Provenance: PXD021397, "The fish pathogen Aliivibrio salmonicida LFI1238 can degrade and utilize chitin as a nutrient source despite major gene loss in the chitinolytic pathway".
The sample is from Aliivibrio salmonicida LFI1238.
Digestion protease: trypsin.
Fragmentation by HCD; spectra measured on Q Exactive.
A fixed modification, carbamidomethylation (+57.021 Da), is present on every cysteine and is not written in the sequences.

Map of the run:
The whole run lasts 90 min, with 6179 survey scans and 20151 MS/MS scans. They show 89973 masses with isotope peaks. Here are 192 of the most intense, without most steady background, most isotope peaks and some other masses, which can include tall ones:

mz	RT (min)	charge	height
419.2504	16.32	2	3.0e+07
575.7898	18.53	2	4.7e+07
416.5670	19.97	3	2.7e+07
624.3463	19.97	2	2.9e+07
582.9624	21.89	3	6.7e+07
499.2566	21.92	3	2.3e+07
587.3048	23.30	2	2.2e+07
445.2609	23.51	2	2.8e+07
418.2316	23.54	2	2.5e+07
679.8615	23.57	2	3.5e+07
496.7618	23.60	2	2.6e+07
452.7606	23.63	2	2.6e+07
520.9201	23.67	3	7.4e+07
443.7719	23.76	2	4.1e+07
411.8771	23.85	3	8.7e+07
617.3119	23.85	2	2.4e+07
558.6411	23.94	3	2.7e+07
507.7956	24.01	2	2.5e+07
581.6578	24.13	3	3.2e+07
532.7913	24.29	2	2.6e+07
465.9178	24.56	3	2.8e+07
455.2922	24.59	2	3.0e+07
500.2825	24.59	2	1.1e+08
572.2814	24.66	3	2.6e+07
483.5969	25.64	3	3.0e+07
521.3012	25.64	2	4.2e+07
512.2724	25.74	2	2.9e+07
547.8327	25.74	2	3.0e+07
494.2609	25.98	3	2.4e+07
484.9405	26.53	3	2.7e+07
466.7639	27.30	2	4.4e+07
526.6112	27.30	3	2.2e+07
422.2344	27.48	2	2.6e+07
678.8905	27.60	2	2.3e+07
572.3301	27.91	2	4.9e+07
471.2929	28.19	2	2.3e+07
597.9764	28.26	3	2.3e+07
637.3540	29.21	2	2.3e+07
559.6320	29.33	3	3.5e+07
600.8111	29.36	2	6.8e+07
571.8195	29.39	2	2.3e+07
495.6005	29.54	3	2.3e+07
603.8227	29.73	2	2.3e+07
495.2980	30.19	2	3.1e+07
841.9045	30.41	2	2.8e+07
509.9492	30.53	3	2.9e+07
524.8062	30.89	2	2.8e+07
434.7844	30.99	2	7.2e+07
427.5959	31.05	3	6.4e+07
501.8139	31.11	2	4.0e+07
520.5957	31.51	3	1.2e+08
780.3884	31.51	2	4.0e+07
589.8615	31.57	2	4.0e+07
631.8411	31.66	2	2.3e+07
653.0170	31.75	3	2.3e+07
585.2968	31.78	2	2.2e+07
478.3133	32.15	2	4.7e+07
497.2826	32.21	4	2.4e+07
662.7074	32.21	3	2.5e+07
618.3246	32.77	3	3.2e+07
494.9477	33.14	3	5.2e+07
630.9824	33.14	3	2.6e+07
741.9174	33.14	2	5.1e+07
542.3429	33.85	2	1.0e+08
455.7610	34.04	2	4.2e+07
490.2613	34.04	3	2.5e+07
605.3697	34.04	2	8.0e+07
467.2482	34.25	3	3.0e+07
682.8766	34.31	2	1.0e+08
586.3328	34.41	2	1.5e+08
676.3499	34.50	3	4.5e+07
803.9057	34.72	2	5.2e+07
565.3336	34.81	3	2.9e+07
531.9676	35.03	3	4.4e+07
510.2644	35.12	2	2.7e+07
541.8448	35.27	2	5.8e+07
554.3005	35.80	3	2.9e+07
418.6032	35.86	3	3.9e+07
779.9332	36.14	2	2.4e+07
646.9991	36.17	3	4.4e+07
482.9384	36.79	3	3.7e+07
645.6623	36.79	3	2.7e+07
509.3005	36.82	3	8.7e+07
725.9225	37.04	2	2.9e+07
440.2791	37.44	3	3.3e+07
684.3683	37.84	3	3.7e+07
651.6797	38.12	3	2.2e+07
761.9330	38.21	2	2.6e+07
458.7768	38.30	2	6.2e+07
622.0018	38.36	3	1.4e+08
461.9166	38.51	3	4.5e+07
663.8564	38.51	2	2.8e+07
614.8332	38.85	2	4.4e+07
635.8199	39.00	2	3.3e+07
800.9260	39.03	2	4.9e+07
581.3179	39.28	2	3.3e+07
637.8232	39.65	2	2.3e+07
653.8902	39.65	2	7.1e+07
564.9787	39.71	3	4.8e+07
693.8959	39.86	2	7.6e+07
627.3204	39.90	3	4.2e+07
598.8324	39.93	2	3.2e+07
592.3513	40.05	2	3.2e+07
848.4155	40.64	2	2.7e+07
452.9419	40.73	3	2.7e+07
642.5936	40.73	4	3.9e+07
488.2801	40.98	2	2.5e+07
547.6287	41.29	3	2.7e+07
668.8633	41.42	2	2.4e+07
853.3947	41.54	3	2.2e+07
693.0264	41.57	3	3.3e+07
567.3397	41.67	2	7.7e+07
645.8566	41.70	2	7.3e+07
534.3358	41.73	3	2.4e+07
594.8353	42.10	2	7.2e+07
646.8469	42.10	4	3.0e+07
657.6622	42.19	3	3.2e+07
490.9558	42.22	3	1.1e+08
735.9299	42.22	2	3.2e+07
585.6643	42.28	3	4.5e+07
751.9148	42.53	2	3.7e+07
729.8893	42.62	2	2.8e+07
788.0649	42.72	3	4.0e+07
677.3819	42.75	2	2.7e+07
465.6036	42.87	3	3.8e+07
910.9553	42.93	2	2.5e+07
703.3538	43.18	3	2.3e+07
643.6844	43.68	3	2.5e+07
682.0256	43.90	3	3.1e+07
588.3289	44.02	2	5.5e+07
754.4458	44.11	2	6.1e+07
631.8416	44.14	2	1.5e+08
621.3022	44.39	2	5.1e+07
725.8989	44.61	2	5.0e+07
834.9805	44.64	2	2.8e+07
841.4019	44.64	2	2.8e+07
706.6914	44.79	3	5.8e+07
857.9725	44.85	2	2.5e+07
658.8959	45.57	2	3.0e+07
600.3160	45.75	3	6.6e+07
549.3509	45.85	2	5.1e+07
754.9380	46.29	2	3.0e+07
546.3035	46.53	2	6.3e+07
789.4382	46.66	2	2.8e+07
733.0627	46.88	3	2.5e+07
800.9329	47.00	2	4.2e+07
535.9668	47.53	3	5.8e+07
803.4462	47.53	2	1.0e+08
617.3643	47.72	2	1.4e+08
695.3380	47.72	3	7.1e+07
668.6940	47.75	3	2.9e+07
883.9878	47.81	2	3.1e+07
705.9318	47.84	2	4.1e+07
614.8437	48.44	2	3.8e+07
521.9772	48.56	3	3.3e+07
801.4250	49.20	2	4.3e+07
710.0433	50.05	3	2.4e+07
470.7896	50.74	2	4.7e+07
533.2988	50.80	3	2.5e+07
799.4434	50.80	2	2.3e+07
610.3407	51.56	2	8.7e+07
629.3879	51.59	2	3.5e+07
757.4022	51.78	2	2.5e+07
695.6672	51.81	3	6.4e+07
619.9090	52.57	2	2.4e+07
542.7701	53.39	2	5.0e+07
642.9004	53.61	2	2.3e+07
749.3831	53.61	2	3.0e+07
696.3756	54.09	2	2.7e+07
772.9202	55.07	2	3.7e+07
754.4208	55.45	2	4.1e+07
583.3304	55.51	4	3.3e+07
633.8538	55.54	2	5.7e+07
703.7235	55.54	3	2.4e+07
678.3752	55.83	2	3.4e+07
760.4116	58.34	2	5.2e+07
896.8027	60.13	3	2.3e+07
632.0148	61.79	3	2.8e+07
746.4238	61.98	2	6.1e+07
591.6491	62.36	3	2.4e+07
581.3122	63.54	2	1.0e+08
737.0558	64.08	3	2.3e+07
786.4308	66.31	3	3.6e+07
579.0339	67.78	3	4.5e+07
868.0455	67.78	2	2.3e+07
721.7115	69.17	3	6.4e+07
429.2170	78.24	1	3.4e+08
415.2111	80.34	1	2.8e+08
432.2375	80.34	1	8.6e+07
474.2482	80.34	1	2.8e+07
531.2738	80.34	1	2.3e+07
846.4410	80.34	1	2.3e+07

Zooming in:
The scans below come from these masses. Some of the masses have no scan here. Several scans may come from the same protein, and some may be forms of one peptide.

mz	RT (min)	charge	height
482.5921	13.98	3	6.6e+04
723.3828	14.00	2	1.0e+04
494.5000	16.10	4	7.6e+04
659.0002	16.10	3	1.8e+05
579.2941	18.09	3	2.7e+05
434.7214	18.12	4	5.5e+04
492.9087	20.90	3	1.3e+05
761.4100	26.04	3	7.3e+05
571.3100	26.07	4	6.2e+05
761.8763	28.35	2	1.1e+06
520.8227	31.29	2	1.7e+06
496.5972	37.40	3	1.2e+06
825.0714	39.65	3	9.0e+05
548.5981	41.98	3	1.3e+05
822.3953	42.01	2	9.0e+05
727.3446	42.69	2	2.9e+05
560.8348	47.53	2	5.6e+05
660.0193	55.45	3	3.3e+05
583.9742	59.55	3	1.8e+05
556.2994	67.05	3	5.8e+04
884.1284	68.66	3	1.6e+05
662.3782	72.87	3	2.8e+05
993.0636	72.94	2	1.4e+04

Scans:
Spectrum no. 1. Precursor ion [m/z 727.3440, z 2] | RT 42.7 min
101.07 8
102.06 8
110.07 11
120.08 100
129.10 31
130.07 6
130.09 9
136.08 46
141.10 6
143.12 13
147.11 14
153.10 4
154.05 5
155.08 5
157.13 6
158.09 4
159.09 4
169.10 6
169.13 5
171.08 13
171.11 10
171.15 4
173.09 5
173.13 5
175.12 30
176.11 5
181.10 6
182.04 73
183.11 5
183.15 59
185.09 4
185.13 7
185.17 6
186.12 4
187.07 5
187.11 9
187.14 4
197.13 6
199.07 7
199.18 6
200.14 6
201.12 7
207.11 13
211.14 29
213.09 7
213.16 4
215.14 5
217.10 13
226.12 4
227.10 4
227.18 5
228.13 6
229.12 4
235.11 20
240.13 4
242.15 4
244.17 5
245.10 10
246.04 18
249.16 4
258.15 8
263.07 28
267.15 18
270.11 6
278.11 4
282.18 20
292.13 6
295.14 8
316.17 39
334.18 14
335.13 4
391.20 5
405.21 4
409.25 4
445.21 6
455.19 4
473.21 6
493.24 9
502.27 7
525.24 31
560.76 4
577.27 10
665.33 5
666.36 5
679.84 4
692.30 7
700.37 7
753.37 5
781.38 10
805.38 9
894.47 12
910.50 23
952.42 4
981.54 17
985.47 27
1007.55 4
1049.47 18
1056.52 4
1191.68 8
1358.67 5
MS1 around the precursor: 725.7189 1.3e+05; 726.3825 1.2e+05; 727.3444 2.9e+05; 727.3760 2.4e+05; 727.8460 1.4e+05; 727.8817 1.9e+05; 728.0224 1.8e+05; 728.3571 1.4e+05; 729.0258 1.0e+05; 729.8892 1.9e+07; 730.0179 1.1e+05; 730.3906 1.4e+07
Labelled peaks: [(120.08, "immonium F"), (158.09, "y1-NH3"), (159.09, "immonium W"), (175.12, "y1"), (207.11, "a2"), (217.10, "b2-H2O"), (235.11, "b2"), (240.13, "int. SVA-H2O"), (258.15, "int. SVA"), (316.17, "b3-H2O"), (334.18, "b3"), (391.20, "y3"), (405.21, "b4"), (473.21, "int. PM[Oxidation]LD"), (493.24, "y8-CH4SO++"), (502.27, "b5"), (525.24, "y8++"), (560.76, "y9++"), (577.27, "y4"), (692.30, "y5"), (805.38, "y6"), (952.42, "y7"), (985.47, "y8-CH4SO"), (1049.47, "y8"), (1056.52, "y9-CH4SO")]
ID: FSVAPM[Oxidation]LDWTDR
Assignment confidence: 99%
Another precursor seems to contribute: LGYNLLDSGAIYR [z=2] - b2 171.11, y6 666.36, y7 781.38, y8 894.47, y9 1007.55

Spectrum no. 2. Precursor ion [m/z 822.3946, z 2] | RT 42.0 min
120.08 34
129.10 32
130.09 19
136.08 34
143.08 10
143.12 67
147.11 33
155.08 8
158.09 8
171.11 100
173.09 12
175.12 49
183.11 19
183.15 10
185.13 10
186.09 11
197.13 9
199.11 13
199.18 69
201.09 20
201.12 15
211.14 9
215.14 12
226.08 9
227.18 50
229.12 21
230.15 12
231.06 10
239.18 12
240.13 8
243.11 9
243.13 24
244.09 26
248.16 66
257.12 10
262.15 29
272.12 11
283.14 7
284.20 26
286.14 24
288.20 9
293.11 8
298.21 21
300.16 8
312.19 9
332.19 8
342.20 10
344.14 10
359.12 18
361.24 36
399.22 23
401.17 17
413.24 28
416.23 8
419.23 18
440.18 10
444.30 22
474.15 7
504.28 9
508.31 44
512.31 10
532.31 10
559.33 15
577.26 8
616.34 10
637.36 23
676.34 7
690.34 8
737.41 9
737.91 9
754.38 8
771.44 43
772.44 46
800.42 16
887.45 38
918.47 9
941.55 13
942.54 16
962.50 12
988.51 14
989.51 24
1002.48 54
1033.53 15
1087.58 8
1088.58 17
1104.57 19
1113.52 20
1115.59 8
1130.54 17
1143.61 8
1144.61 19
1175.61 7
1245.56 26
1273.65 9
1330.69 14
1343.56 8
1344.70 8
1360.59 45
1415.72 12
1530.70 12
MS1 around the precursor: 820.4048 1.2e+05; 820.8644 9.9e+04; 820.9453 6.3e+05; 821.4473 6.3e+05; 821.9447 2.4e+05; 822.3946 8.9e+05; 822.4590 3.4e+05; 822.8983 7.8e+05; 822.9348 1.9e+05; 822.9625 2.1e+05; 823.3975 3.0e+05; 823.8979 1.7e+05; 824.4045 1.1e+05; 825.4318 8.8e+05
Labelled peaks: [(120.08, "immonium F"), (129.10, "y1-H2O"), (130.09, "y1-NH3"), (136.08, "immonium Y"), (143.12, "a2"), (147.11, "y1"), (171.11, "b2"), (230.15, "y2-H2O"), (248.16, "y2"), (284.20, "b3"), (286.14, "int. GID"), (344.14, "int. IDD"), (359.12, "int. DDQ"), (361.24, "y3"), (399.22, "b4"), (401.17, "int. GIDD"), (440.18, "int. YEF"), (474.15, "int. DDQD"), (508.31, "y4"), (637.36, "y5"), (800.42, "y6"), (887.45, "y7"), (1002.48, "y8"), (1113.52, "y9-NH3"), (1130.54, "y9"), (1245.56, "y10"), (1343.56, "y11-NH3"), (1360.59, "y11"), (1530.70, "y13")]
ID: IGIDDQDSYEFLTK
Assignment confidence: 99%
Another precursor seems to contribute: TPINQVANIIAEDSR [z=2] - y1 175.12, b2 199.11, y2 262.15, b3 312.19, y5 577.26, y6 690.34, y9 988.51, y10 1087.58

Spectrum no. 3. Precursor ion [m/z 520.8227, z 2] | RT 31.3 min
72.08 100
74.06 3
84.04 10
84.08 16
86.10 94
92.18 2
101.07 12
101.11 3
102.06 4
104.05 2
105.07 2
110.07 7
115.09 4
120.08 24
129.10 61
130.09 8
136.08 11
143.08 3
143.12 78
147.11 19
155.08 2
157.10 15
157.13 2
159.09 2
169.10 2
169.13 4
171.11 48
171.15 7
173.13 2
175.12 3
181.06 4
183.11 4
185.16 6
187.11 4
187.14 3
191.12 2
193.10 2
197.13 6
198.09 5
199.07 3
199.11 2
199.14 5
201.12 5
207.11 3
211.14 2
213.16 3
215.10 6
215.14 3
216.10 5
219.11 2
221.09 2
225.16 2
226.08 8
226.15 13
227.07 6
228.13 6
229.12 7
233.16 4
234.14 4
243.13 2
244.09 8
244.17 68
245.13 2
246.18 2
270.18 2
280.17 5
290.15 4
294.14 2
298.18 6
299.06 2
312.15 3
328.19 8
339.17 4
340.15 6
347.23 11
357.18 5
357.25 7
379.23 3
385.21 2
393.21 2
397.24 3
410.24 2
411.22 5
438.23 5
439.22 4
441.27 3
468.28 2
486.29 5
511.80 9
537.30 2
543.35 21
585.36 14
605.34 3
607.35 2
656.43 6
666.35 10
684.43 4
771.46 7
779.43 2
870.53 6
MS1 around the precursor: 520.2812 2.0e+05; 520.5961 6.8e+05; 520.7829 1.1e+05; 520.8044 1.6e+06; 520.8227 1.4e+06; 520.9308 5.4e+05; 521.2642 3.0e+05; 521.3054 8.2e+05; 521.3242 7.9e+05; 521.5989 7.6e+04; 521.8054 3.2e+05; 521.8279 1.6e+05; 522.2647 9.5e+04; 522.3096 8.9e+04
Labelled peaks: [(72.08, "immonium V"), (74.06, "immonium T"), (84.08, "immonium K-NH3"), (86.10, "immonium L/I"), (101.11, "immonium K"), (129.10, "y1-H2O"), (130.09, "y1-NH3"), (143.12, "a2"), (147.11, "y1"), (169.13, "int. PV-CO"), (171.11, "b2"), (171.15, "int. VV-CO"), (173.13, "int. VT-CO"), (183.11, "int. VT-H2O"), (187.11, "int. VD-CO"), (197.13, "int. PV"), (199.14, "int. VV"), (201.12, "int. VT"), (211.14, "int. IP"), (215.10, "int. VD"), (229.12, "int. DI"), (246.18, "y2"), (270.18, "b3"), (280.17, "int. PVT-H2O"), (298.18, "int. PVT"), (328.19, "int. VDI"), (347.23, "y3"), (385.21, "b4"), (397.24, "int. PVTV"), (543.35, "y5"), (656.43, "y6"), (771.46, "y7"), (870.53, "y8")]
ID: AVVDIPVTVK
Assignment confidence: 99%
Another precursor seems to contribute: QDLVVEIPK [z=2] - b2 244.09, y2 244.17, b3 357.18, y3 357.25, y4 486.29, y5 585.36, y6 684.43

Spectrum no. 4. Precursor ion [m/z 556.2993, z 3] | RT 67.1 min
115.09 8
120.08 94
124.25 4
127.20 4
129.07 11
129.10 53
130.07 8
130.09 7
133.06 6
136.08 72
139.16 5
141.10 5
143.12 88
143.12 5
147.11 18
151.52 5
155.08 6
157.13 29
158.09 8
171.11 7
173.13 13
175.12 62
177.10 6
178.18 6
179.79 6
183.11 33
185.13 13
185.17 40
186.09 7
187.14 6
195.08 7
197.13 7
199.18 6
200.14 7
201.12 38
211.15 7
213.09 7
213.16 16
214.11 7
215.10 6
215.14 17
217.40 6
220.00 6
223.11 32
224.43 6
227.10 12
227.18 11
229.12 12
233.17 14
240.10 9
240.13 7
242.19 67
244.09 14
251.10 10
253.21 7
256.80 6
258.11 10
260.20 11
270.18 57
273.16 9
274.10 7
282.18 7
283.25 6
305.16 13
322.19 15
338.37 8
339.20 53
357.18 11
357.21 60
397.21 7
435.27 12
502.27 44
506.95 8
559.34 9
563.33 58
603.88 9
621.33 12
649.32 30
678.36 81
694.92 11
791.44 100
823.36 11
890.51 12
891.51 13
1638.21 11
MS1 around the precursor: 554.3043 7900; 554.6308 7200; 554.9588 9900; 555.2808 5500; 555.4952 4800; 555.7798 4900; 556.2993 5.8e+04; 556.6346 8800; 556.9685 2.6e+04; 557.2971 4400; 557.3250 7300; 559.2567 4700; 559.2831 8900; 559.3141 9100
Labelled peaks: no ion series assigned
ID: no confident match

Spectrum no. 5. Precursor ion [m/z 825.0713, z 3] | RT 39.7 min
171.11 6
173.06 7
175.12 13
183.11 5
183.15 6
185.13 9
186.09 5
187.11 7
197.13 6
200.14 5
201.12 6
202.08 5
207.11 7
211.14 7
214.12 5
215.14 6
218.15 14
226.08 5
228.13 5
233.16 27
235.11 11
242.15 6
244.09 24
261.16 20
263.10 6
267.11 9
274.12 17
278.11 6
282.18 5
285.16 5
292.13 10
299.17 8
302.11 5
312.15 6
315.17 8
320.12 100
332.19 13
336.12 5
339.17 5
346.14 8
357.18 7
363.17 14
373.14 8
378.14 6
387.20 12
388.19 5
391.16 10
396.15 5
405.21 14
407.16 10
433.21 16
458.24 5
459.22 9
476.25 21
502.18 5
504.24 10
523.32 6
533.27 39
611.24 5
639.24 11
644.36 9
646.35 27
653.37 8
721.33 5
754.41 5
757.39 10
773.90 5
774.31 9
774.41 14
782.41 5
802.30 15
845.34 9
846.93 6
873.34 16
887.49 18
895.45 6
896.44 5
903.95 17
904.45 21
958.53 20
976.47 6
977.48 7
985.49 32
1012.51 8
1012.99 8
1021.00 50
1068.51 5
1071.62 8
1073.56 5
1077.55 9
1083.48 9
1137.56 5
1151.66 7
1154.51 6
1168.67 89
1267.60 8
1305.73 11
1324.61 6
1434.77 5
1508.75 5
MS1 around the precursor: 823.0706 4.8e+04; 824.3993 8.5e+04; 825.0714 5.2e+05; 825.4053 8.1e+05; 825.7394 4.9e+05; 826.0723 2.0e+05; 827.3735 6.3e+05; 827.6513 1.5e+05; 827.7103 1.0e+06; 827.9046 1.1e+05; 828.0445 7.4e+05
Labelled peaks: [(171.11, "int. LG"), (173.06, "b2"), (183.15, "int. PL-CO"), (185.13, "int. LA"), (186.09, "int. NA"), (200.14, "y2-H2O"), (201.12, "y2-NH3"), (202.08, "int. SN"), (207.11, "int. AY-CO"), (211.14, "int. PL"), (218.15, "y2"), (226.08, "int. NE-H2O"), (228.13, "int. LGG"), (233.16, "int. FL-CO"), (235.11, "int. AY"), (242.15, "int. LQ"), (244.09, "int. NE"), (261.16, "int. FL"), (263.10, "int. DF"), (267.11, "int. EH"), (278.11, "int. YN"), (282.18, "int. PLA"), (292.13, "a3"), (299.17, "int. QLG"), (302.11, "b3-H2O"), (315.17, "y3-NH3"), (320.12, "b3"), (332.19, "y3"), (373.14, "int. NEE"), (378.14, "int. EEH-H2O"), (396.15, "int. EEH"), (405.21, "a4"), (407.16, "int. YNE"), (433.21, "b4"), (458.24, "y5-H2O"), (459.22, "y5-NH3"), (476.25, "y5"), (502.18, "int. NEEE"), (504.24, "b5"), (523.32, "int. PLALQ"), (533.27, "y6"), (644.36, "y13-H2O++"), (646.35, "y7"), (653.37, "y13++"), (757.39, "y8-NH3"), (773.90, "y15-NH3++"), (774.41, "y8"), (782.41, "y15++"), (846.93, "y16++"), (887.49, "y9"), (903.95, "y17++"), (904.45, "y17++ 13C"), (958.53, "y10"), (985.49, "y18++"), (1021.00, "y19++"), (1071.62, "y11"), (1077.55, "y20++"), (1168.67, "y12"), (1305.73, "y13"), (1434.77, "y14")]
ID: GDFLAYNEEEHPLALQLGGSNAK
Assignment confidence: 99%

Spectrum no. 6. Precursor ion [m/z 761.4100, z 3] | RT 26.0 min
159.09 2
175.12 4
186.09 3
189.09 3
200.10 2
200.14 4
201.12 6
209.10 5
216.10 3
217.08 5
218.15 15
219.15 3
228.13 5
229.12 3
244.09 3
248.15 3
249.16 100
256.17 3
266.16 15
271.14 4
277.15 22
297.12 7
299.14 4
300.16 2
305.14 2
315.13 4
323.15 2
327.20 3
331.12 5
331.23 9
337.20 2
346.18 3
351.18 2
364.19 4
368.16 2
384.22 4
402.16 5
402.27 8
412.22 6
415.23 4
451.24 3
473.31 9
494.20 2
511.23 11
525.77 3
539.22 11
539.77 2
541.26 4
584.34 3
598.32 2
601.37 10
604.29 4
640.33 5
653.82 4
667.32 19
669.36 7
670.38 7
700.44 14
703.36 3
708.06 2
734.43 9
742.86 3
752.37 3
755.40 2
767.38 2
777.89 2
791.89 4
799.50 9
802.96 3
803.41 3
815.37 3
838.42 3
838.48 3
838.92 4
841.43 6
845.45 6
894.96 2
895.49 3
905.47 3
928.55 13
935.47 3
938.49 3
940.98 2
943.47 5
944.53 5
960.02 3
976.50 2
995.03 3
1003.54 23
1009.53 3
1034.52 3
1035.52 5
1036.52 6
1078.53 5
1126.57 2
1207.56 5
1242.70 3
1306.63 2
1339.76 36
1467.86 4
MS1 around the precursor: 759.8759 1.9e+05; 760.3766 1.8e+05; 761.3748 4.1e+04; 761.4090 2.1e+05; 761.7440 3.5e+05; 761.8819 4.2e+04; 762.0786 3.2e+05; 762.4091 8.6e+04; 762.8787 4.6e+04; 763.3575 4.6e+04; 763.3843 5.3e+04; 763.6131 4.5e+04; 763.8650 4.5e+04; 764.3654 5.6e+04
Labelled peaks: [(186.09, "int. NA"), (189.09, "int. SE-CO"), (200.10, "int. QA"), (200.14, "y2-H2O"), (201.12, "y2-NH3"), (209.10, "int. AH"), (216.10, "int. EN-CO"), (217.08, "int. SE"), (218.15, "y2"), (228.13, "int. VQ"), (229.12, "int. EV"), (244.09, "int. EN"), (249.16, "a2"), (256.17, "int. AAL"), (266.16, "int. HK"), (271.14, "int. QAA"), (277.15, "b2"), (297.12, "int. ENA-H2O"), (299.14, "int. PGSG"), (300.16, "int. GIE"), (315.13, "int. ENA"), (323.15, "int. NAH"), (327.20, "int. VVQ"), (331.12, "int. SEN"), (331.23, "y3"), (337.20, "int. AHK"), (346.18, "b3-H2O"), (364.19, "b3"), (384.22, "int. QAAL"), (402.16, "int. SENA"), (402.27, "y4"), (412.22, "int. PGSGI"), (451.24, "int. NAHK"), (473.31, "y5"), (541.26, "int. PGSGIE"), (584.34, "y6-NH3"), (601.37, "y6"), (669.36, "y20+++"), (670.38, "y14++"), (700.44, "y7"), (734.43, "y15++"), (755.40, "p-H2O+++"), (791.89, "b15++"), (799.50, "y8"), (802.96, "y16++"), (815.37, "b7"), (838.48, "y17++"), (841.43, "b16++"), (895.49, "y18++"), (905.47, "b17++"), (928.55, "y9"), (940.98, "b18++"), (943.47, "b8"), (960.02, "y19++"), (976.50, "b19++"), (995.03, "y20-NH3++"), (1003.54, "y20++"), (1242.70, "y13"), (1339.76, "y14"), (1467.86, "y15")]
ID: YISENAHKPGSGIEVVQAALAK
Assignment confidence: 99%

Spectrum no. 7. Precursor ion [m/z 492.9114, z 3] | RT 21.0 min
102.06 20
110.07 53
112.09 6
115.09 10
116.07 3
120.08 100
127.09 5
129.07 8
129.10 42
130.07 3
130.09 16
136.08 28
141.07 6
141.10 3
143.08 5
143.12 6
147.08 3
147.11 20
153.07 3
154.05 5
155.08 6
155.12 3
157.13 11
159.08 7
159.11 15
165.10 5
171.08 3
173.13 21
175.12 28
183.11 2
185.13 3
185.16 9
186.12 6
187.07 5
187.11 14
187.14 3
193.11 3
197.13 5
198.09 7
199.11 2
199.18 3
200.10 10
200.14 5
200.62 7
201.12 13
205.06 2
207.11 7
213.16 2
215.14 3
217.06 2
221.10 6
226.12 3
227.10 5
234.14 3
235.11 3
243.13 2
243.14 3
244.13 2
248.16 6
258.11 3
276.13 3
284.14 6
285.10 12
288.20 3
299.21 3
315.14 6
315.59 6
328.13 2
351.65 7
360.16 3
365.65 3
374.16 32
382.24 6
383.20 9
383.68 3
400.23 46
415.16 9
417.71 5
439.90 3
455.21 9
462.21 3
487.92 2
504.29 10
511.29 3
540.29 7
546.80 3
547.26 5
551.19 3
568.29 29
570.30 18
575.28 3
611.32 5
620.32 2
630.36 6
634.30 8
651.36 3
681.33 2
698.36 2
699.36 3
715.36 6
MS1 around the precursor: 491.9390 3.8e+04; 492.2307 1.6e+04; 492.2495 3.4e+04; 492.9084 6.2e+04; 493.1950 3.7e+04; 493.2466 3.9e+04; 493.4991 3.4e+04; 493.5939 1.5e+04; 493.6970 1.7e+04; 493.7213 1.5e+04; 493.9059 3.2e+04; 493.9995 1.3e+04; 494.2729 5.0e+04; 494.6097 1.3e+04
Labelled peaks: [(110.07, "immonium H"), (112.09, "immonium R-NH3"), (120.08, "immonium F"), (175.12, "y1"), (200.62, "y4++"), (221.10, "b2-CH4SO"), (226.12, "int. PGA"), (285.10, "b2"), (383.20, "y4-NH3"), (400.23, "y4"), (455.21, "b4"), (504.29, "b5-CH4SO"), (540.29, "a5"), (547.26, "y5"), (568.29, "b5"), (570.30, "y6-CH4SO"), (634.30, "y6"), (651.36, "b6-CH4SO"), (698.36, "y7-CH4SO"), (715.36, "b6")]
ID: HM[Oxidation]LGLFQSM[Oxidation]PGAR
Assignment confidence: 90%

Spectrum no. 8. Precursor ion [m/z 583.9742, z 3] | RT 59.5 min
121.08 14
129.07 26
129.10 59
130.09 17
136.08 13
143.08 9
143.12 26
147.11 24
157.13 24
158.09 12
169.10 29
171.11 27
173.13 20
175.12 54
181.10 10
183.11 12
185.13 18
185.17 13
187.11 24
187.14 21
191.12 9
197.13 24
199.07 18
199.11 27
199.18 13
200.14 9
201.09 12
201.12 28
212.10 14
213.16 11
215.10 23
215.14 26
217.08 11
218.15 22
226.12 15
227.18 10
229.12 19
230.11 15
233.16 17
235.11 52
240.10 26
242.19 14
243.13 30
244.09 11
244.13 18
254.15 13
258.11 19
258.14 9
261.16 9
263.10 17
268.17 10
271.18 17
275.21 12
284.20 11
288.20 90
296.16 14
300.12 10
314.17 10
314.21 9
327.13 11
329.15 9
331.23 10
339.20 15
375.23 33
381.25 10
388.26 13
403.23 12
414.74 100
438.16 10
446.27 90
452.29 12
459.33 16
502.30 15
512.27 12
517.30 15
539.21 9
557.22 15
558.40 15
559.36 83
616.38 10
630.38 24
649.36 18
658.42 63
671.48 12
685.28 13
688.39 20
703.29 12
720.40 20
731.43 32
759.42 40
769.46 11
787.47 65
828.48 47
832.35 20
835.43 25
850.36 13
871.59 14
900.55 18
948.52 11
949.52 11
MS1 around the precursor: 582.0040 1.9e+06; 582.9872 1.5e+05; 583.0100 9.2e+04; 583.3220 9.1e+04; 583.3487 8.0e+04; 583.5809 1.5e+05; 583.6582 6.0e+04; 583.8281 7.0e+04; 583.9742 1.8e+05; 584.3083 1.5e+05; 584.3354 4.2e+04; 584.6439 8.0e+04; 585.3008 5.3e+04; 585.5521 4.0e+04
Labelled peaks: [(158.09, "y1-NH3"), (175.12, "y1"), (230.11, "a2"), (240.10, "b2-H2O"), (258.11, "b2"), (271.18, "y2-NH3"), (284.20, "int. VLA"), (288.20, "y2"), (327.13, "b3-H2O"), (375.23, "y3"), (446.27, "y4"), (557.22, "b5-H2O"), (559.36, "y5"), (658.42, "y6"), (685.28, "b6-H2O"), (703.29, "b6"), (769.46, "y7-H2O"), (787.47, "y7"), (832.35, "b7-H2O"), (850.36, "b7"), (900.55, "y8")]
ID: EQSETQFLEVLASLR
Assignment confidence: 99%
Another precursor seems to contribute: AATILAEQLDAFVDLR [z=3] - b2 143.08, b3 244.13, y3 403.23, y4 502.30, y5 649.36, y6 720.40, y7 835.43, y8 948.52

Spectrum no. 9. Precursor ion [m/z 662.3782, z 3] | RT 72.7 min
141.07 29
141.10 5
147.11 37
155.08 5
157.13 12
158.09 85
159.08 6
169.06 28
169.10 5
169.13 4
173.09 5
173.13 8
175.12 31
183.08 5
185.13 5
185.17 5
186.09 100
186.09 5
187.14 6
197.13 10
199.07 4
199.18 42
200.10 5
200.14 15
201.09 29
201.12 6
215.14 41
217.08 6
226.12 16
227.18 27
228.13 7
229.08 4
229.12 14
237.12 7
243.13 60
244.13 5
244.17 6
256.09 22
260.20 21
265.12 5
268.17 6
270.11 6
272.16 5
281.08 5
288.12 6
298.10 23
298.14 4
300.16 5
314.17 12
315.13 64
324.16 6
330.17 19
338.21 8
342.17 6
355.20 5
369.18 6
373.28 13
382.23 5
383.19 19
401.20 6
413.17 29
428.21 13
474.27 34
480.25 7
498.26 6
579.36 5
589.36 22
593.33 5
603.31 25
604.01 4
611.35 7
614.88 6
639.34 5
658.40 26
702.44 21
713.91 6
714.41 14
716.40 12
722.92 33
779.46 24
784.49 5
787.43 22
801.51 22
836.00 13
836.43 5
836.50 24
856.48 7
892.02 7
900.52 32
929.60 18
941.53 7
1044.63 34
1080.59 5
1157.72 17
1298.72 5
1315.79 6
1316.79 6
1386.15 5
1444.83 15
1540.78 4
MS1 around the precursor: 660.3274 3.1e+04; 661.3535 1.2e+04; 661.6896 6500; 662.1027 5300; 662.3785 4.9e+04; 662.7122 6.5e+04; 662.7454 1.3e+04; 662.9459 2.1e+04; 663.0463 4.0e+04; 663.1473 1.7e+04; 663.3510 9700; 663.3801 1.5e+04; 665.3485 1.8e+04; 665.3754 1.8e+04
Labelled peaks: [(141.07, "int. SA-H2O"), (147.11, "y1"), (157.13, "int. AI-CO"), (158.09, "a2"), (159.08, "int. SA"), (169.06, "b2-NH3"), (173.09, "int. AE-CO"), (183.08, "int. AE-H2O"), (185.13, "int. AI"), (186.09, "b2"), (187.14, "y3++"), (197.13, "int. IT-H2O"), (199.07, "int. ES-H2O"), (199.18, "int. LI-CO"), (201.09, "int. AE"), (201.12, "int. ID-CO"), (215.14, "int. IT"), (217.08, "int. ES"), (227.18, "int. LI"), (229.12, "int. ID"), (243.13, "int. EL"), (244.13, "int. DK"), (260.20, "y2"), (270.11, "int. ESA-H2O"), (272.16, "int. SAI"), (288.12, "int. ESA"), (298.10, "b3-NH3"), (300.16, "int. AID"), (314.17, "int. AEL"), (315.13, "b3"), (330.17, "int. IES"), (373.28, "y3"), (401.20, "int. IESA"), (428.21, "b4"), (579.36, "y10++"), (589.36, "y5"), (614.88, "y11++"), (658.40, "y12++"), (702.44, "y6"), (713.91, "y13-H2O++"), (714.41, "y13-NH3++"), (722.92, "y13++"), (779.46, "y14++"), (801.51, "y7"), (836.00, "y15++"), (836.50, "y15++ 13C"), (892.02, "y16-NH3++"), (900.52, "y16++"), (929.60, "y8"), (1044.63, "y9"), (1157.72, "y10"), (1315.79, "y12"), (1316.79, "y12 13C"), (1444.83, "y13")]
ID: NAELIESAIDKVITDLLK
Assignment confidence: 99%

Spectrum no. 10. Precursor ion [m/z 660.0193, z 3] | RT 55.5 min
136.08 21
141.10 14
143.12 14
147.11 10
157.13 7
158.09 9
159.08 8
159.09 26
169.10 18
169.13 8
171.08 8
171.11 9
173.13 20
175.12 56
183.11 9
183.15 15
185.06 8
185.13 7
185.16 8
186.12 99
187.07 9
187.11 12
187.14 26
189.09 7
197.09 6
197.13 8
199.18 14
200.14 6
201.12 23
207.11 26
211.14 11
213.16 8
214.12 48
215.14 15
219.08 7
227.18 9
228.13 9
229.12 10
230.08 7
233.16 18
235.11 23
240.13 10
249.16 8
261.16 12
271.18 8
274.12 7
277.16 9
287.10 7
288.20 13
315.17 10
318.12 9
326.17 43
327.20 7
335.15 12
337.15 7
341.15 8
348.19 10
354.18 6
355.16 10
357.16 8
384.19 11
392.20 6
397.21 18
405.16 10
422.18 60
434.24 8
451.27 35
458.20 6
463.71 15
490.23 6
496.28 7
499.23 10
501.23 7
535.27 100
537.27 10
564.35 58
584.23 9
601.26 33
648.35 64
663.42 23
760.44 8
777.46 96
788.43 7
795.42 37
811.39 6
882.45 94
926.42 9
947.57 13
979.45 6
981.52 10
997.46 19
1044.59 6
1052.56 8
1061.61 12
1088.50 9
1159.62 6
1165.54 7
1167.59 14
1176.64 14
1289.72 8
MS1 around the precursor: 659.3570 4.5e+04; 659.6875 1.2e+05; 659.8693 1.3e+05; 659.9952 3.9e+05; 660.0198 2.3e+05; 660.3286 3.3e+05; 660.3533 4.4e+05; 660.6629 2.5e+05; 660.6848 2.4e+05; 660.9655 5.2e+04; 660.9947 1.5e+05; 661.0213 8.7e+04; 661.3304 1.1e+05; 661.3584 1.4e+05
Labelled peaks: [(136.08, "immonium Y"), (158.09, "y1-NH3"), (159.09, "immonium W"), (175.12, "y1"), (186.12, "a2"), (197.09, "b2-NH3"), (214.12, "b2"), (271.18, "y2-NH3"), (287.10, "int. DNG"), (288.20, "y2"), (315.17, "b3"), (327.20, "int. INV"), (384.19, "b4-H2O"), (434.24, "y3-NH3"), (451.27, "y3"), (564.35, "y4"), (663.42, "y5"), (777.46, "y6"), (947.57, "y8"), (1044.59, "y9-NH3"), (1061.61, "y9"), (1088.50, "b10"), (1159.62, "y10-NH3"), (1176.64, "y10"), (1289.72, "y11")]
ID: NVTSWTLDNGINVLYLR
Assignment confidence: 99%
Another precursor seems to contribute: DDKNQPLDAVSFILSCR [z=3] - y2 335.15, y3 422.18, y4 535.27, b5 601.26, y5 648.35, y6 795.42, b7 811.39, y7 882.45, b8 926.42, y8 981.52, b9 997.46, y9 1052.56, y10 1167.59

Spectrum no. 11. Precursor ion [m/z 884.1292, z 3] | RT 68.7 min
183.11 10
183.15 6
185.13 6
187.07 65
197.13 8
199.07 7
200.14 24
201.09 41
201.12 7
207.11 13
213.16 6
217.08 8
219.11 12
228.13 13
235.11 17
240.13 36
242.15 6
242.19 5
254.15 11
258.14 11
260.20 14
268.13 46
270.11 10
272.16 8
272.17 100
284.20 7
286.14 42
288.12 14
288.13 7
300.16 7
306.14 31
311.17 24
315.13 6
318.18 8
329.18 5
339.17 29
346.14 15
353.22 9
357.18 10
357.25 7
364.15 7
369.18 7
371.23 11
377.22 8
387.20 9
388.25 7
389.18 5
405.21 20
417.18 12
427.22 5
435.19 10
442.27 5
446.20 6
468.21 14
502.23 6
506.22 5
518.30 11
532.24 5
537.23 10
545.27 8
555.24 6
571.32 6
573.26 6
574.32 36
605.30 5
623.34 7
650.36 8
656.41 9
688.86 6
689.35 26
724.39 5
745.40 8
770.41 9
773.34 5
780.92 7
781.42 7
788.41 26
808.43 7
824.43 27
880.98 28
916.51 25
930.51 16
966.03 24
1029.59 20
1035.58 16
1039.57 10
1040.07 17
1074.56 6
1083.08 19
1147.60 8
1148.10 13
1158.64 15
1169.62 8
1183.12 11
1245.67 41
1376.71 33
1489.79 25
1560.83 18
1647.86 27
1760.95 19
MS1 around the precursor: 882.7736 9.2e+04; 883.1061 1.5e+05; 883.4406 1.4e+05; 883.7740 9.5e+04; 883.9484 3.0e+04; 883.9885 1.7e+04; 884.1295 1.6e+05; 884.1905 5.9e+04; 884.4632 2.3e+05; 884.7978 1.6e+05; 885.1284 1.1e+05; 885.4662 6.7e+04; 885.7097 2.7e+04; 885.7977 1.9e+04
Labelled peaks: [(183.11, "int. LS-H2O"), (185.13, "int. AL"), (187.07, "b2"), (199.07, "int. ES-H2O"), (201.09, "int. AE"), (201.12, "int. LS"), (207.11, "int. SF-CO"), (213.16, "int. VL"), (217.08, "int. ES"), (219.11, "int. FA"), (228.13, "int. GVA"), (235.11, "int. SF"), (242.15, "int. QL"), (242.19, "y2-H2O"), (254.15, "int. LSA-H2O"), (258.14, "a3"), (260.20, "y2"), (268.13, "b3-H2O"), (270.11, "int. AES-H2O"), (272.16, "int. LSA"), (284.20, "int. AVL"), (286.14, "b3"), (288.12, "int. AES"), (288.13, "int. SFA-H2O"), (300.16, "int. VAE"), (306.14, "int. SFA"), (315.13, "int. GEQ"), (318.18, "int. FAV"), (329.18, "a4"), (339.17, "b4-H2O"), (346.14, "int. ESF-H2O"), (357.18, "b4"), (364.15, "int. ESF"), (371.23, "y3-NH3"), (388.25, "y3"), (405.21, "int. SFAV"), (435.19, "int. AESF"), (468.21, "b5-H2O"), (555.24, "b6-H2O"), (574.32, "y5"), (623.34, "y11++"), (688.86, "y12++"), (689.35, "y6"), (745.40, "y13++"), (770.41, "y7-H2O"), (773.34, "b8-H2O"), (780.92, "y14++"), (781.42, "y14++ 13C"), (788.41, "y7"), (824.43, "y15++"), (880.98, "y16++"), (916.51, "y8"), (930.51, "y17++"), (966.03, "y18++"), (1029.59, "y9"), (1039.57, "y19++"), (1040.07, "y19++ 13C"), (1074.56, "y20-NH3++"), (1083.08, "y20++"), (1147.60, "y21++"), (1148.10, "y21++ 13C"), (1158.64, "y10"), (1183.12, "y22++"), (1245.67, "y11"), (1376.71, "y12"), (1489.79, "y13"), (1560.83, "y14"), (1647.86, "y15"), (1760.95, "y16")]
ID: EGVAESFAVLSALMSEIKVDGEQLK
Assignment confidence: 99%

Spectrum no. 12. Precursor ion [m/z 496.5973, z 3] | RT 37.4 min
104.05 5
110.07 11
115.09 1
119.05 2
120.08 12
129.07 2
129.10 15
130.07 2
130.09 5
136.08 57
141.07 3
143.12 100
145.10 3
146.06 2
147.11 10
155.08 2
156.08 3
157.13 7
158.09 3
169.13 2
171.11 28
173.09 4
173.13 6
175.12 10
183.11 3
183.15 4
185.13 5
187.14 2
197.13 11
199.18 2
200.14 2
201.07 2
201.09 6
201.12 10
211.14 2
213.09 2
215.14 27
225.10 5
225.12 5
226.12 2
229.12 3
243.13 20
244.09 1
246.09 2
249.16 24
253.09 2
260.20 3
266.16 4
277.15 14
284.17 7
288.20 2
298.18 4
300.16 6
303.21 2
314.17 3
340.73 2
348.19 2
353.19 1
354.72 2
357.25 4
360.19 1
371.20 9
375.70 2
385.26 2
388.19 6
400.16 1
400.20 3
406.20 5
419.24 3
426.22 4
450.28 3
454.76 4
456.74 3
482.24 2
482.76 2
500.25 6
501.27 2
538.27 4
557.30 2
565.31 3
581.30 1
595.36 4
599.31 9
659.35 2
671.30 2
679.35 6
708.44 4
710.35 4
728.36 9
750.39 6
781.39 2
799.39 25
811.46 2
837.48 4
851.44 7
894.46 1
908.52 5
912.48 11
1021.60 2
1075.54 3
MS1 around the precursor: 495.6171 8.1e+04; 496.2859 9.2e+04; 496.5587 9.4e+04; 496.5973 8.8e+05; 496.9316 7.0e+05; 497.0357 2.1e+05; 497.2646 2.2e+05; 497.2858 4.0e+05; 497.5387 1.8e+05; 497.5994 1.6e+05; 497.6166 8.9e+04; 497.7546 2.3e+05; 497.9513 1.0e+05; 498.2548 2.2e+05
Labelled peaks: [(110.07, "immonium H"), (129.10, "y1-H2O"), (130.09, "y1-NH3"), (136.08, "immonium Y"), (143.12, "a2"), (147.11, "y1"), (157.13, "int. LA-CO"), (171.11, "b2"), (173.09, "int. AE-CO"), (185.13, "int. LA"), (201.09, "int. AE"), (201.12, "int. EV-CO"), (215.14, "int. LE-CO"), (225.10, "int. SH"), (225.12, "int. LE-H2O"), (229.12, "int. EV"), (243.13, "int. LE"), (249.16, "int. LY-CO"), (266.16, "y2-H2O"), (277.15, "int. LY"), (284.17, "y2"), (300.16, "b3"), (314.17, "int. LAE"), (348.19, "int. YLA"), (353.19, "y3-H2O"), (371.20, "y3"), (388.19, "int. ELY-H2O"), (400.20, "y7++"), (406.20, "int. ELY"), (456.74, "y8++"), (482.24, "y4-H2O"), (500.25, "y4"), (538.27, "y9++"), (581.30, "y5-H2O"), (599.31, "y5"), (710.35, "y6-H2O"), (728.36, "y6"), (781.39, "y7-H2O"), (799.39, "y7"), (894.46, "y8-H2O"), (912.48, "y8"), (1075.54, "y9")]
ID: GLELYLAEVESHK
Assignment confidence: 99%

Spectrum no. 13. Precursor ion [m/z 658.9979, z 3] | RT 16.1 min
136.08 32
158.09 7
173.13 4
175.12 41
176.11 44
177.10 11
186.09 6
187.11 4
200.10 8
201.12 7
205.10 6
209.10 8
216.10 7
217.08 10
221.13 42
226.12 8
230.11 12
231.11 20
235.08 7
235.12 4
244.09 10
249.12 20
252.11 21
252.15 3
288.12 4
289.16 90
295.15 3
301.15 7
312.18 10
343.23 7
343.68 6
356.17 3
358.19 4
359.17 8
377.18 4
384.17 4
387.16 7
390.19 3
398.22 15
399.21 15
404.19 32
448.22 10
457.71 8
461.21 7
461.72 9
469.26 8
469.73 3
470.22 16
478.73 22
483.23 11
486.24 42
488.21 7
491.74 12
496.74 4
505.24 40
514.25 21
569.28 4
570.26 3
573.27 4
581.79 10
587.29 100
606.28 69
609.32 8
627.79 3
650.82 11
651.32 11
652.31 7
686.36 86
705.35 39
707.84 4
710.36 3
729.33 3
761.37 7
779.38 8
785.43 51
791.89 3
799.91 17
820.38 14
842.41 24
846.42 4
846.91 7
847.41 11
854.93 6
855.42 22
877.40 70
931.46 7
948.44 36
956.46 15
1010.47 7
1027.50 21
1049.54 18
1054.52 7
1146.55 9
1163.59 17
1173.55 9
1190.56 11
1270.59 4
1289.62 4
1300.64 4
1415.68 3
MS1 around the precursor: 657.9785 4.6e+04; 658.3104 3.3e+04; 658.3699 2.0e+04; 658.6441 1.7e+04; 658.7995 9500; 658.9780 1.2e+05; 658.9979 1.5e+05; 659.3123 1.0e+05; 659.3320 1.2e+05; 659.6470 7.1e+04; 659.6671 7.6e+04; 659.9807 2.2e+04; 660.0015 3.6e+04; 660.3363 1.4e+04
Labelled peaks: [(136.08, "immonium Y"), (158.09, "y1-NH3"), (173.13, "int. VT-CO"), (175.12, "y1"), (200.10, "int. QA"), (201.12, "int. VT"), (216.10, "int. NT"), (221.13, "a2"), (230.11, "int. TQ"), (231.11, "b2-H2O"), (249.12, "b2"), (252.11, "int. NH"), (295.15, "y2-NH3"), (301.15, "int. TQA"), (312.18, "y2"), (343.68, "y6++"), (359.17, "b3-H2O"), (377.18, "b3"), (399.21, "y3"), (448.22, "b4"), (486.24, "y4"), (514.25, "b9++"), (569.28, "y5-H2O"), (570.26, "y5-NH3"), (587.29, "y5"), (650.82, "y11++"), (651.32, "y11++ 13C"), (686.36, "y6"), (707.84, "y12++"), (785.43, "y7"), (799.91, "y14++"), (854.93, "y15-H2O++"), (855.42, "y15-NH3++"), (931.46, "y8-NH3"), (1010.47, "b9-NH3"), (1027.50, "b9"), (1049.54, "y9"), (1146.55, "y10-NH3"), (1163.59, "y10"), (1190.56, "b10"), (1289.62, "b11"), (1300.64, "y11")]
ID: FTQAINHNTYVVTSSHR
Assignment confidence: 99%

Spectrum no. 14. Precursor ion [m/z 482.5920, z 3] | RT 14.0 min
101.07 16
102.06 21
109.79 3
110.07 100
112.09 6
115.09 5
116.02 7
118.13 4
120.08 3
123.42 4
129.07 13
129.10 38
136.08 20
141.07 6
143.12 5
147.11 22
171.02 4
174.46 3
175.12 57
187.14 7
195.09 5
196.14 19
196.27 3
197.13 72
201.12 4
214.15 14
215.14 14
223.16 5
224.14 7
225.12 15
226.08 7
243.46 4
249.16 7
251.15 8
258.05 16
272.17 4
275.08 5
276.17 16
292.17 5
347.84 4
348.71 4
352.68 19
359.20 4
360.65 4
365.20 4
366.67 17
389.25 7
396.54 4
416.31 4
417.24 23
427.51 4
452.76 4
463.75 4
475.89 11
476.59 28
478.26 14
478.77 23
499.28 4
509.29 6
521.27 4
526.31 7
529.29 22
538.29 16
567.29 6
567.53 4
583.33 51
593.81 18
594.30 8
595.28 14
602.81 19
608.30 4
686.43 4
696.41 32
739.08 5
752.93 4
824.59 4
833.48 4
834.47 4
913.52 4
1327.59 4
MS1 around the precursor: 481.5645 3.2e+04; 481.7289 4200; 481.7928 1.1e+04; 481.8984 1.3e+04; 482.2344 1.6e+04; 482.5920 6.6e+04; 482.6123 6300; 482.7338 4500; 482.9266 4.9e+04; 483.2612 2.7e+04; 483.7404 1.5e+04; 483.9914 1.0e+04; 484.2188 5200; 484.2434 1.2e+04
Labelled peaks: [(101.07, "a1"), (102.06, "immonium E"), (110.07, "immonium H"), (112.09, "immonium R-NH3"), (129.07, "int. GA"), (175.12, "y1"), (187.14, "int. IT-CO"), (195.09, "int. GH"), (197.13, "int. IT-H2O"), (214.15, "a2"), (215.14, "int. IT"), (223.16, "int. HL-CO"), (224.14, "b2-H2O"), (225.12, "b2-NH3"), (251.15, "int. HL"), (276.17, "y2"), (292.17, "y5++"), (348.71, "y6++"), (359.20, "y10+++"), (366.67, "b7-H2O++"), (389.25, "y3"), (417.24, "y7++"), (452.76, "y8++"), (476.59, "p-H2O+++"), (526.31, "y4"), (529.29, "y10-H2O++"), (538.29, "y10++"), (583.33, "y5"), (593.81, "y11-H2O++"), (594.30, "y11-NH3++"), (595.28, "b6-H2O"), (602.81, "y11++"), (696.41, "y6"), (833.48, "y7")]
ID: QLENGAHLGHITR
Assignment confidence: 99%

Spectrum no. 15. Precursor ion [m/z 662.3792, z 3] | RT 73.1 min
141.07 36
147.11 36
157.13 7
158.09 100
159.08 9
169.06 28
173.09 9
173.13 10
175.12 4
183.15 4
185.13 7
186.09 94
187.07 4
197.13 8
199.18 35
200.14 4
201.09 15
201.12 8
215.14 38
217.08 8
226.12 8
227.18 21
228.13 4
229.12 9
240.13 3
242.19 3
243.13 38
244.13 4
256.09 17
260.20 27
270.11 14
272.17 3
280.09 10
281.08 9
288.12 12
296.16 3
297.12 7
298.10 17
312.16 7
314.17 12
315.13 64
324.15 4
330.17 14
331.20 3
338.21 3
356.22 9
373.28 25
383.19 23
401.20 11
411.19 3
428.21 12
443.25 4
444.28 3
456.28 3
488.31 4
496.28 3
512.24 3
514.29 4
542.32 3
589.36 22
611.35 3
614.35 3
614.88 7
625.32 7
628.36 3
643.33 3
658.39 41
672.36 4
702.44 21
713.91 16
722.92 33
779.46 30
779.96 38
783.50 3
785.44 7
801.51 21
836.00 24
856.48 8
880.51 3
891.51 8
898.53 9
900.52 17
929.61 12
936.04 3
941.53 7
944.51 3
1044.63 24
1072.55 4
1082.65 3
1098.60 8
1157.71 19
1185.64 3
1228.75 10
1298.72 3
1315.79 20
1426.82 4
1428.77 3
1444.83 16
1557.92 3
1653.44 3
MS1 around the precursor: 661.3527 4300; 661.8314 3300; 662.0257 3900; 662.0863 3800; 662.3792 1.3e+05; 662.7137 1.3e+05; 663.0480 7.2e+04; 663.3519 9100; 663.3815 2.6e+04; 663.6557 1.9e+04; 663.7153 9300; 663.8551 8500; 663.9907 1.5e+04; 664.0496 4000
Same precursor as scan 9 and at about the same time. Shared peaks include scan 9's y11++, y12, y12++, y13, y13++, y14++, y15++ and y16++.
Labelled peaks: [(141.07, "int. SA-H2O"), (147.11, "y1"), (157.13, "int. AI-CO"), (158.09, "a2"), (159.08, "int. SA"), (169.06, "b2-NH3"), (173.09, "int. AE-CO"), (185.13, "int. AI"), (186.09, "b2"), (197.13, "int. IT-H2O"), (199.18, "int. LI-CO"), (201.09, "int. AE"), (201.12, "int. ID-CO"), (215.14, "int. IT"), (217.08, "int. ES"), (227.18, "int. LI"), (229.12, "int. ID"), (242.19, "y2-H2O"), (243.13, "int. EL"), (244.13, "int. DK"), (260.20, "y2"), (270.11, "int. ESA-H2O"), (288.12, "int. ESA"), (296.16, "int. AEL-H2O"), (297.12, "b3-H2O"), (298.10, "b3-NH3"), (312.16, "int. IES-H2O"), (314.17, "int. AEL"), (315.13, "b3"), (330.17, "int. IES"), (338.21, "int. ELI-H2O"), (356.22, "int. ELI"), (373.28, "y3"), (401.20, "int. IESA"), (411.19, "b4-NH3"), (428.21, "b4"), (443.25, "int. LIES"), (456.28, "int. IDKV"), (488.31, "y4"), (589.36, "y5"), (614.88, "y11++"), (658.39, "y12++"), (702.44, "y6"), (713.91, "y13-H2O++"), (722.92, "y13++"), (779.46, "y14++"), (779.96, "y14++ 13C"), (783.50, "y7-H2O"), (801.51, "y7"), (836.00, "y15++"), (891.51, "y16-H2O++"), (900.52, "y16++"), (929.61, "y8"), (936.04, "y17++"), (1044.63, "y9"), (1157.71, "y10"), (1228.75, "y11"), (1315.79, "y12"), (1426.82, "y13-H2O"), (1444.83, "y13"), (1557.92, "y14")]
ID: NAELIESAIDKVITDLLK
Assignment confidence: 99%

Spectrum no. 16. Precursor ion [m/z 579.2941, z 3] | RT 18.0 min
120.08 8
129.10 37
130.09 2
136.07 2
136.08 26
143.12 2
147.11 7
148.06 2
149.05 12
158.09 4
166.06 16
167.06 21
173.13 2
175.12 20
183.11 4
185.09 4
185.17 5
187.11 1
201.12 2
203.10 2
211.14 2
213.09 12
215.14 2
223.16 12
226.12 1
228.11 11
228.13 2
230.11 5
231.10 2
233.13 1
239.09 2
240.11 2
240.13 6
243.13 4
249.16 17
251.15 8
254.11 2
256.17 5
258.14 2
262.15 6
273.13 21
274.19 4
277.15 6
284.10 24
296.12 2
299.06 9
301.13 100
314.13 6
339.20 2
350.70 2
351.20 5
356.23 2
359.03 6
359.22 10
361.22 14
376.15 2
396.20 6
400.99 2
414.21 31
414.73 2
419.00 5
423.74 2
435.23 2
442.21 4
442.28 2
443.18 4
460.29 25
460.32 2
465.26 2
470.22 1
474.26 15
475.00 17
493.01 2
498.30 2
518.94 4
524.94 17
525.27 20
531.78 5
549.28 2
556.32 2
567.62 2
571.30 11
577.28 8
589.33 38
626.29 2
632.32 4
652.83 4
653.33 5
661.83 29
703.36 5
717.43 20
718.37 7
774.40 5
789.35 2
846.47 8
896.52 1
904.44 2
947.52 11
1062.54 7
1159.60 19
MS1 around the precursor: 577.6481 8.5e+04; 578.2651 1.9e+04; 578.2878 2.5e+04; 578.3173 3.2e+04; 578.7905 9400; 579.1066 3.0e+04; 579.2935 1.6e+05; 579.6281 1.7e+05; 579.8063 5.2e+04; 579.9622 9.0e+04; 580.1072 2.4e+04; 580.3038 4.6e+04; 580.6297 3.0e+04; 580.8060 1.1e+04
Labelled peaks: [(136.08, "immonium Y"), (158.09, "y1-NH3"), (175.12, "y1"), (185.09, "int. PD-CO"), (187.11, "int. VS"), (203.10, "int. TE-CO"), (213.09, "int. PD"), (223.16, "int. HI-CO"), (231.10, "int. TE"), (240.13, "int. EK-H2O"), (249.16, "int. IY-CO"), (251.15, "int. HI"), (258.14, "int. EK"), (273.13, "a2"), (274.19, "y2"), (277.15, "int. IY"), (296.12, "int. PDT-H2O"), (301.13, "b2"), (314.13, "int. PDT"), (350.70, "y6-NH3++"), (359.22, "y6++"), (361.22, "y3"), (376.15, "int. YPD"), (396.20, "b3-H2O"), (414.21, "b3"), (414.73, "y7-H2O++"), (423.74, "y7++"), (442.28, "y4-H2O"), (443.18, "int. PDTE"), (460.29, "y4"), (465.26, "y8-H2O++"), (474.26, "y8++"), (524.94, "y13+++"), (525.27, "y13+++ 13C"), (531.78, "y9++"), (549.28, "a4"), (571.30, "y10-H2O++"), (577.28, "b4"), (589.33, "y5"), (652.83, "y11-H2O++"), (653.33, "y11-H2O++ 13C"), (661.83, "y11++"), (717.43, "y6"), (718.37, "y12++"), (789.35, "b6"), (846.47, "y7"), (947.52, "y8"), (1062.54, "y9"), (1159.60, "y10")]
ID: YHIYPDTEKEVSVR
Assignment confidence: 99%
Another precursor seems to contribute: AAIEAAGGKIEE [z=2] - y1 148.06, b3 256.17, y6 632.32, y7 703.36, y8 774.40

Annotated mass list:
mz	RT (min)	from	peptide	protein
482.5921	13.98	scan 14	QLENGAHLGHITR	dusA
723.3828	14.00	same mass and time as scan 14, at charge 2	QLENGAHLGHITR	dusA
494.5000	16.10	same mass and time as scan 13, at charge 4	FTQAINHNTYVVTSSHR	Zn-dependent peptidase (B6EGU7)
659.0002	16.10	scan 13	FTQAINHNTYVVTSSHR	Zn-dependent peptidase (B6EGU7)
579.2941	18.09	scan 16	YHIYPDTEKEVSVR	Zn-dependent peptidase (B6EGU7)
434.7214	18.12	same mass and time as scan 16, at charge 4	YHIYPDTEKEVSVR	Zn-dependent peptidase (B6EGU7)
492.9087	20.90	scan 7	HM[Oxidation]LGLFQSM[Oxidation]PGAR	dusA
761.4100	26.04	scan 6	YISENAHKPGSGIEVVQAALAK	dusA
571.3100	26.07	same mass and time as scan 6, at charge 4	YISENAHKPGSGIEVVQAALAK	dusA
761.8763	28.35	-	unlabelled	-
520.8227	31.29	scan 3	AVVDIPVTVK	dusA
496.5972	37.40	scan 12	GLELYLAEVESHK	DUF86 domain-containing protein (B6EHF0)
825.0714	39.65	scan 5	GDFLAYNEEEHPLALQLGGSNAK	dusA
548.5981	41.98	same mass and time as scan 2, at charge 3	IGIDDQDSYEFLTK	dusA
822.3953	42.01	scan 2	IGIDDQDSYEFLTK	dusA
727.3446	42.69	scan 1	FSVAPM[Oxidation]LDWTDR	dusA
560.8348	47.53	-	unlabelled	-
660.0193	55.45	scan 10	NVTSWTLDNGINVLYLR	Zn-dependent peptidase (B6EGU7)
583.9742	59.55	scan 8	EQSETQFLEVLASLR	Zn-dependent peptidase (B6EGU7)
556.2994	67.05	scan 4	unlabelled	-
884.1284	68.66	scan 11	EGVAESFAVLSALMSEIKVDGEQLK	Zn-dependent peptidase (B6EGU7)
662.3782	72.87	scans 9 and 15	NAELIESAIDKVITDLLK	Zn-dependent peptidase (B6EGU7)
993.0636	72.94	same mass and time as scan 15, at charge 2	NAELIESAIDKVITDLLK	Zn-dependent peptidase (B6EGU7)

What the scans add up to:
- Scans 1, 2, 3, 5, 6, 7 and 14: 7 peptides of tRNA-dihydrouridine(20/20a) synthase (dusA, B6ELM1). These scans cover residues 19-30, 60-82, 135-144, 147-160, 280-305 and 310-331 of its 338 residues.
- Scans 8, 9, 10, 11, 13, 15 and 16: 6 peptides of Zn-dependent peptidase (VSAL_I2979, B6EGU7). These scans cover residues 42-55, 345-359, 504-520, 598-622, 643-659 and 817-834 of its 918 residues.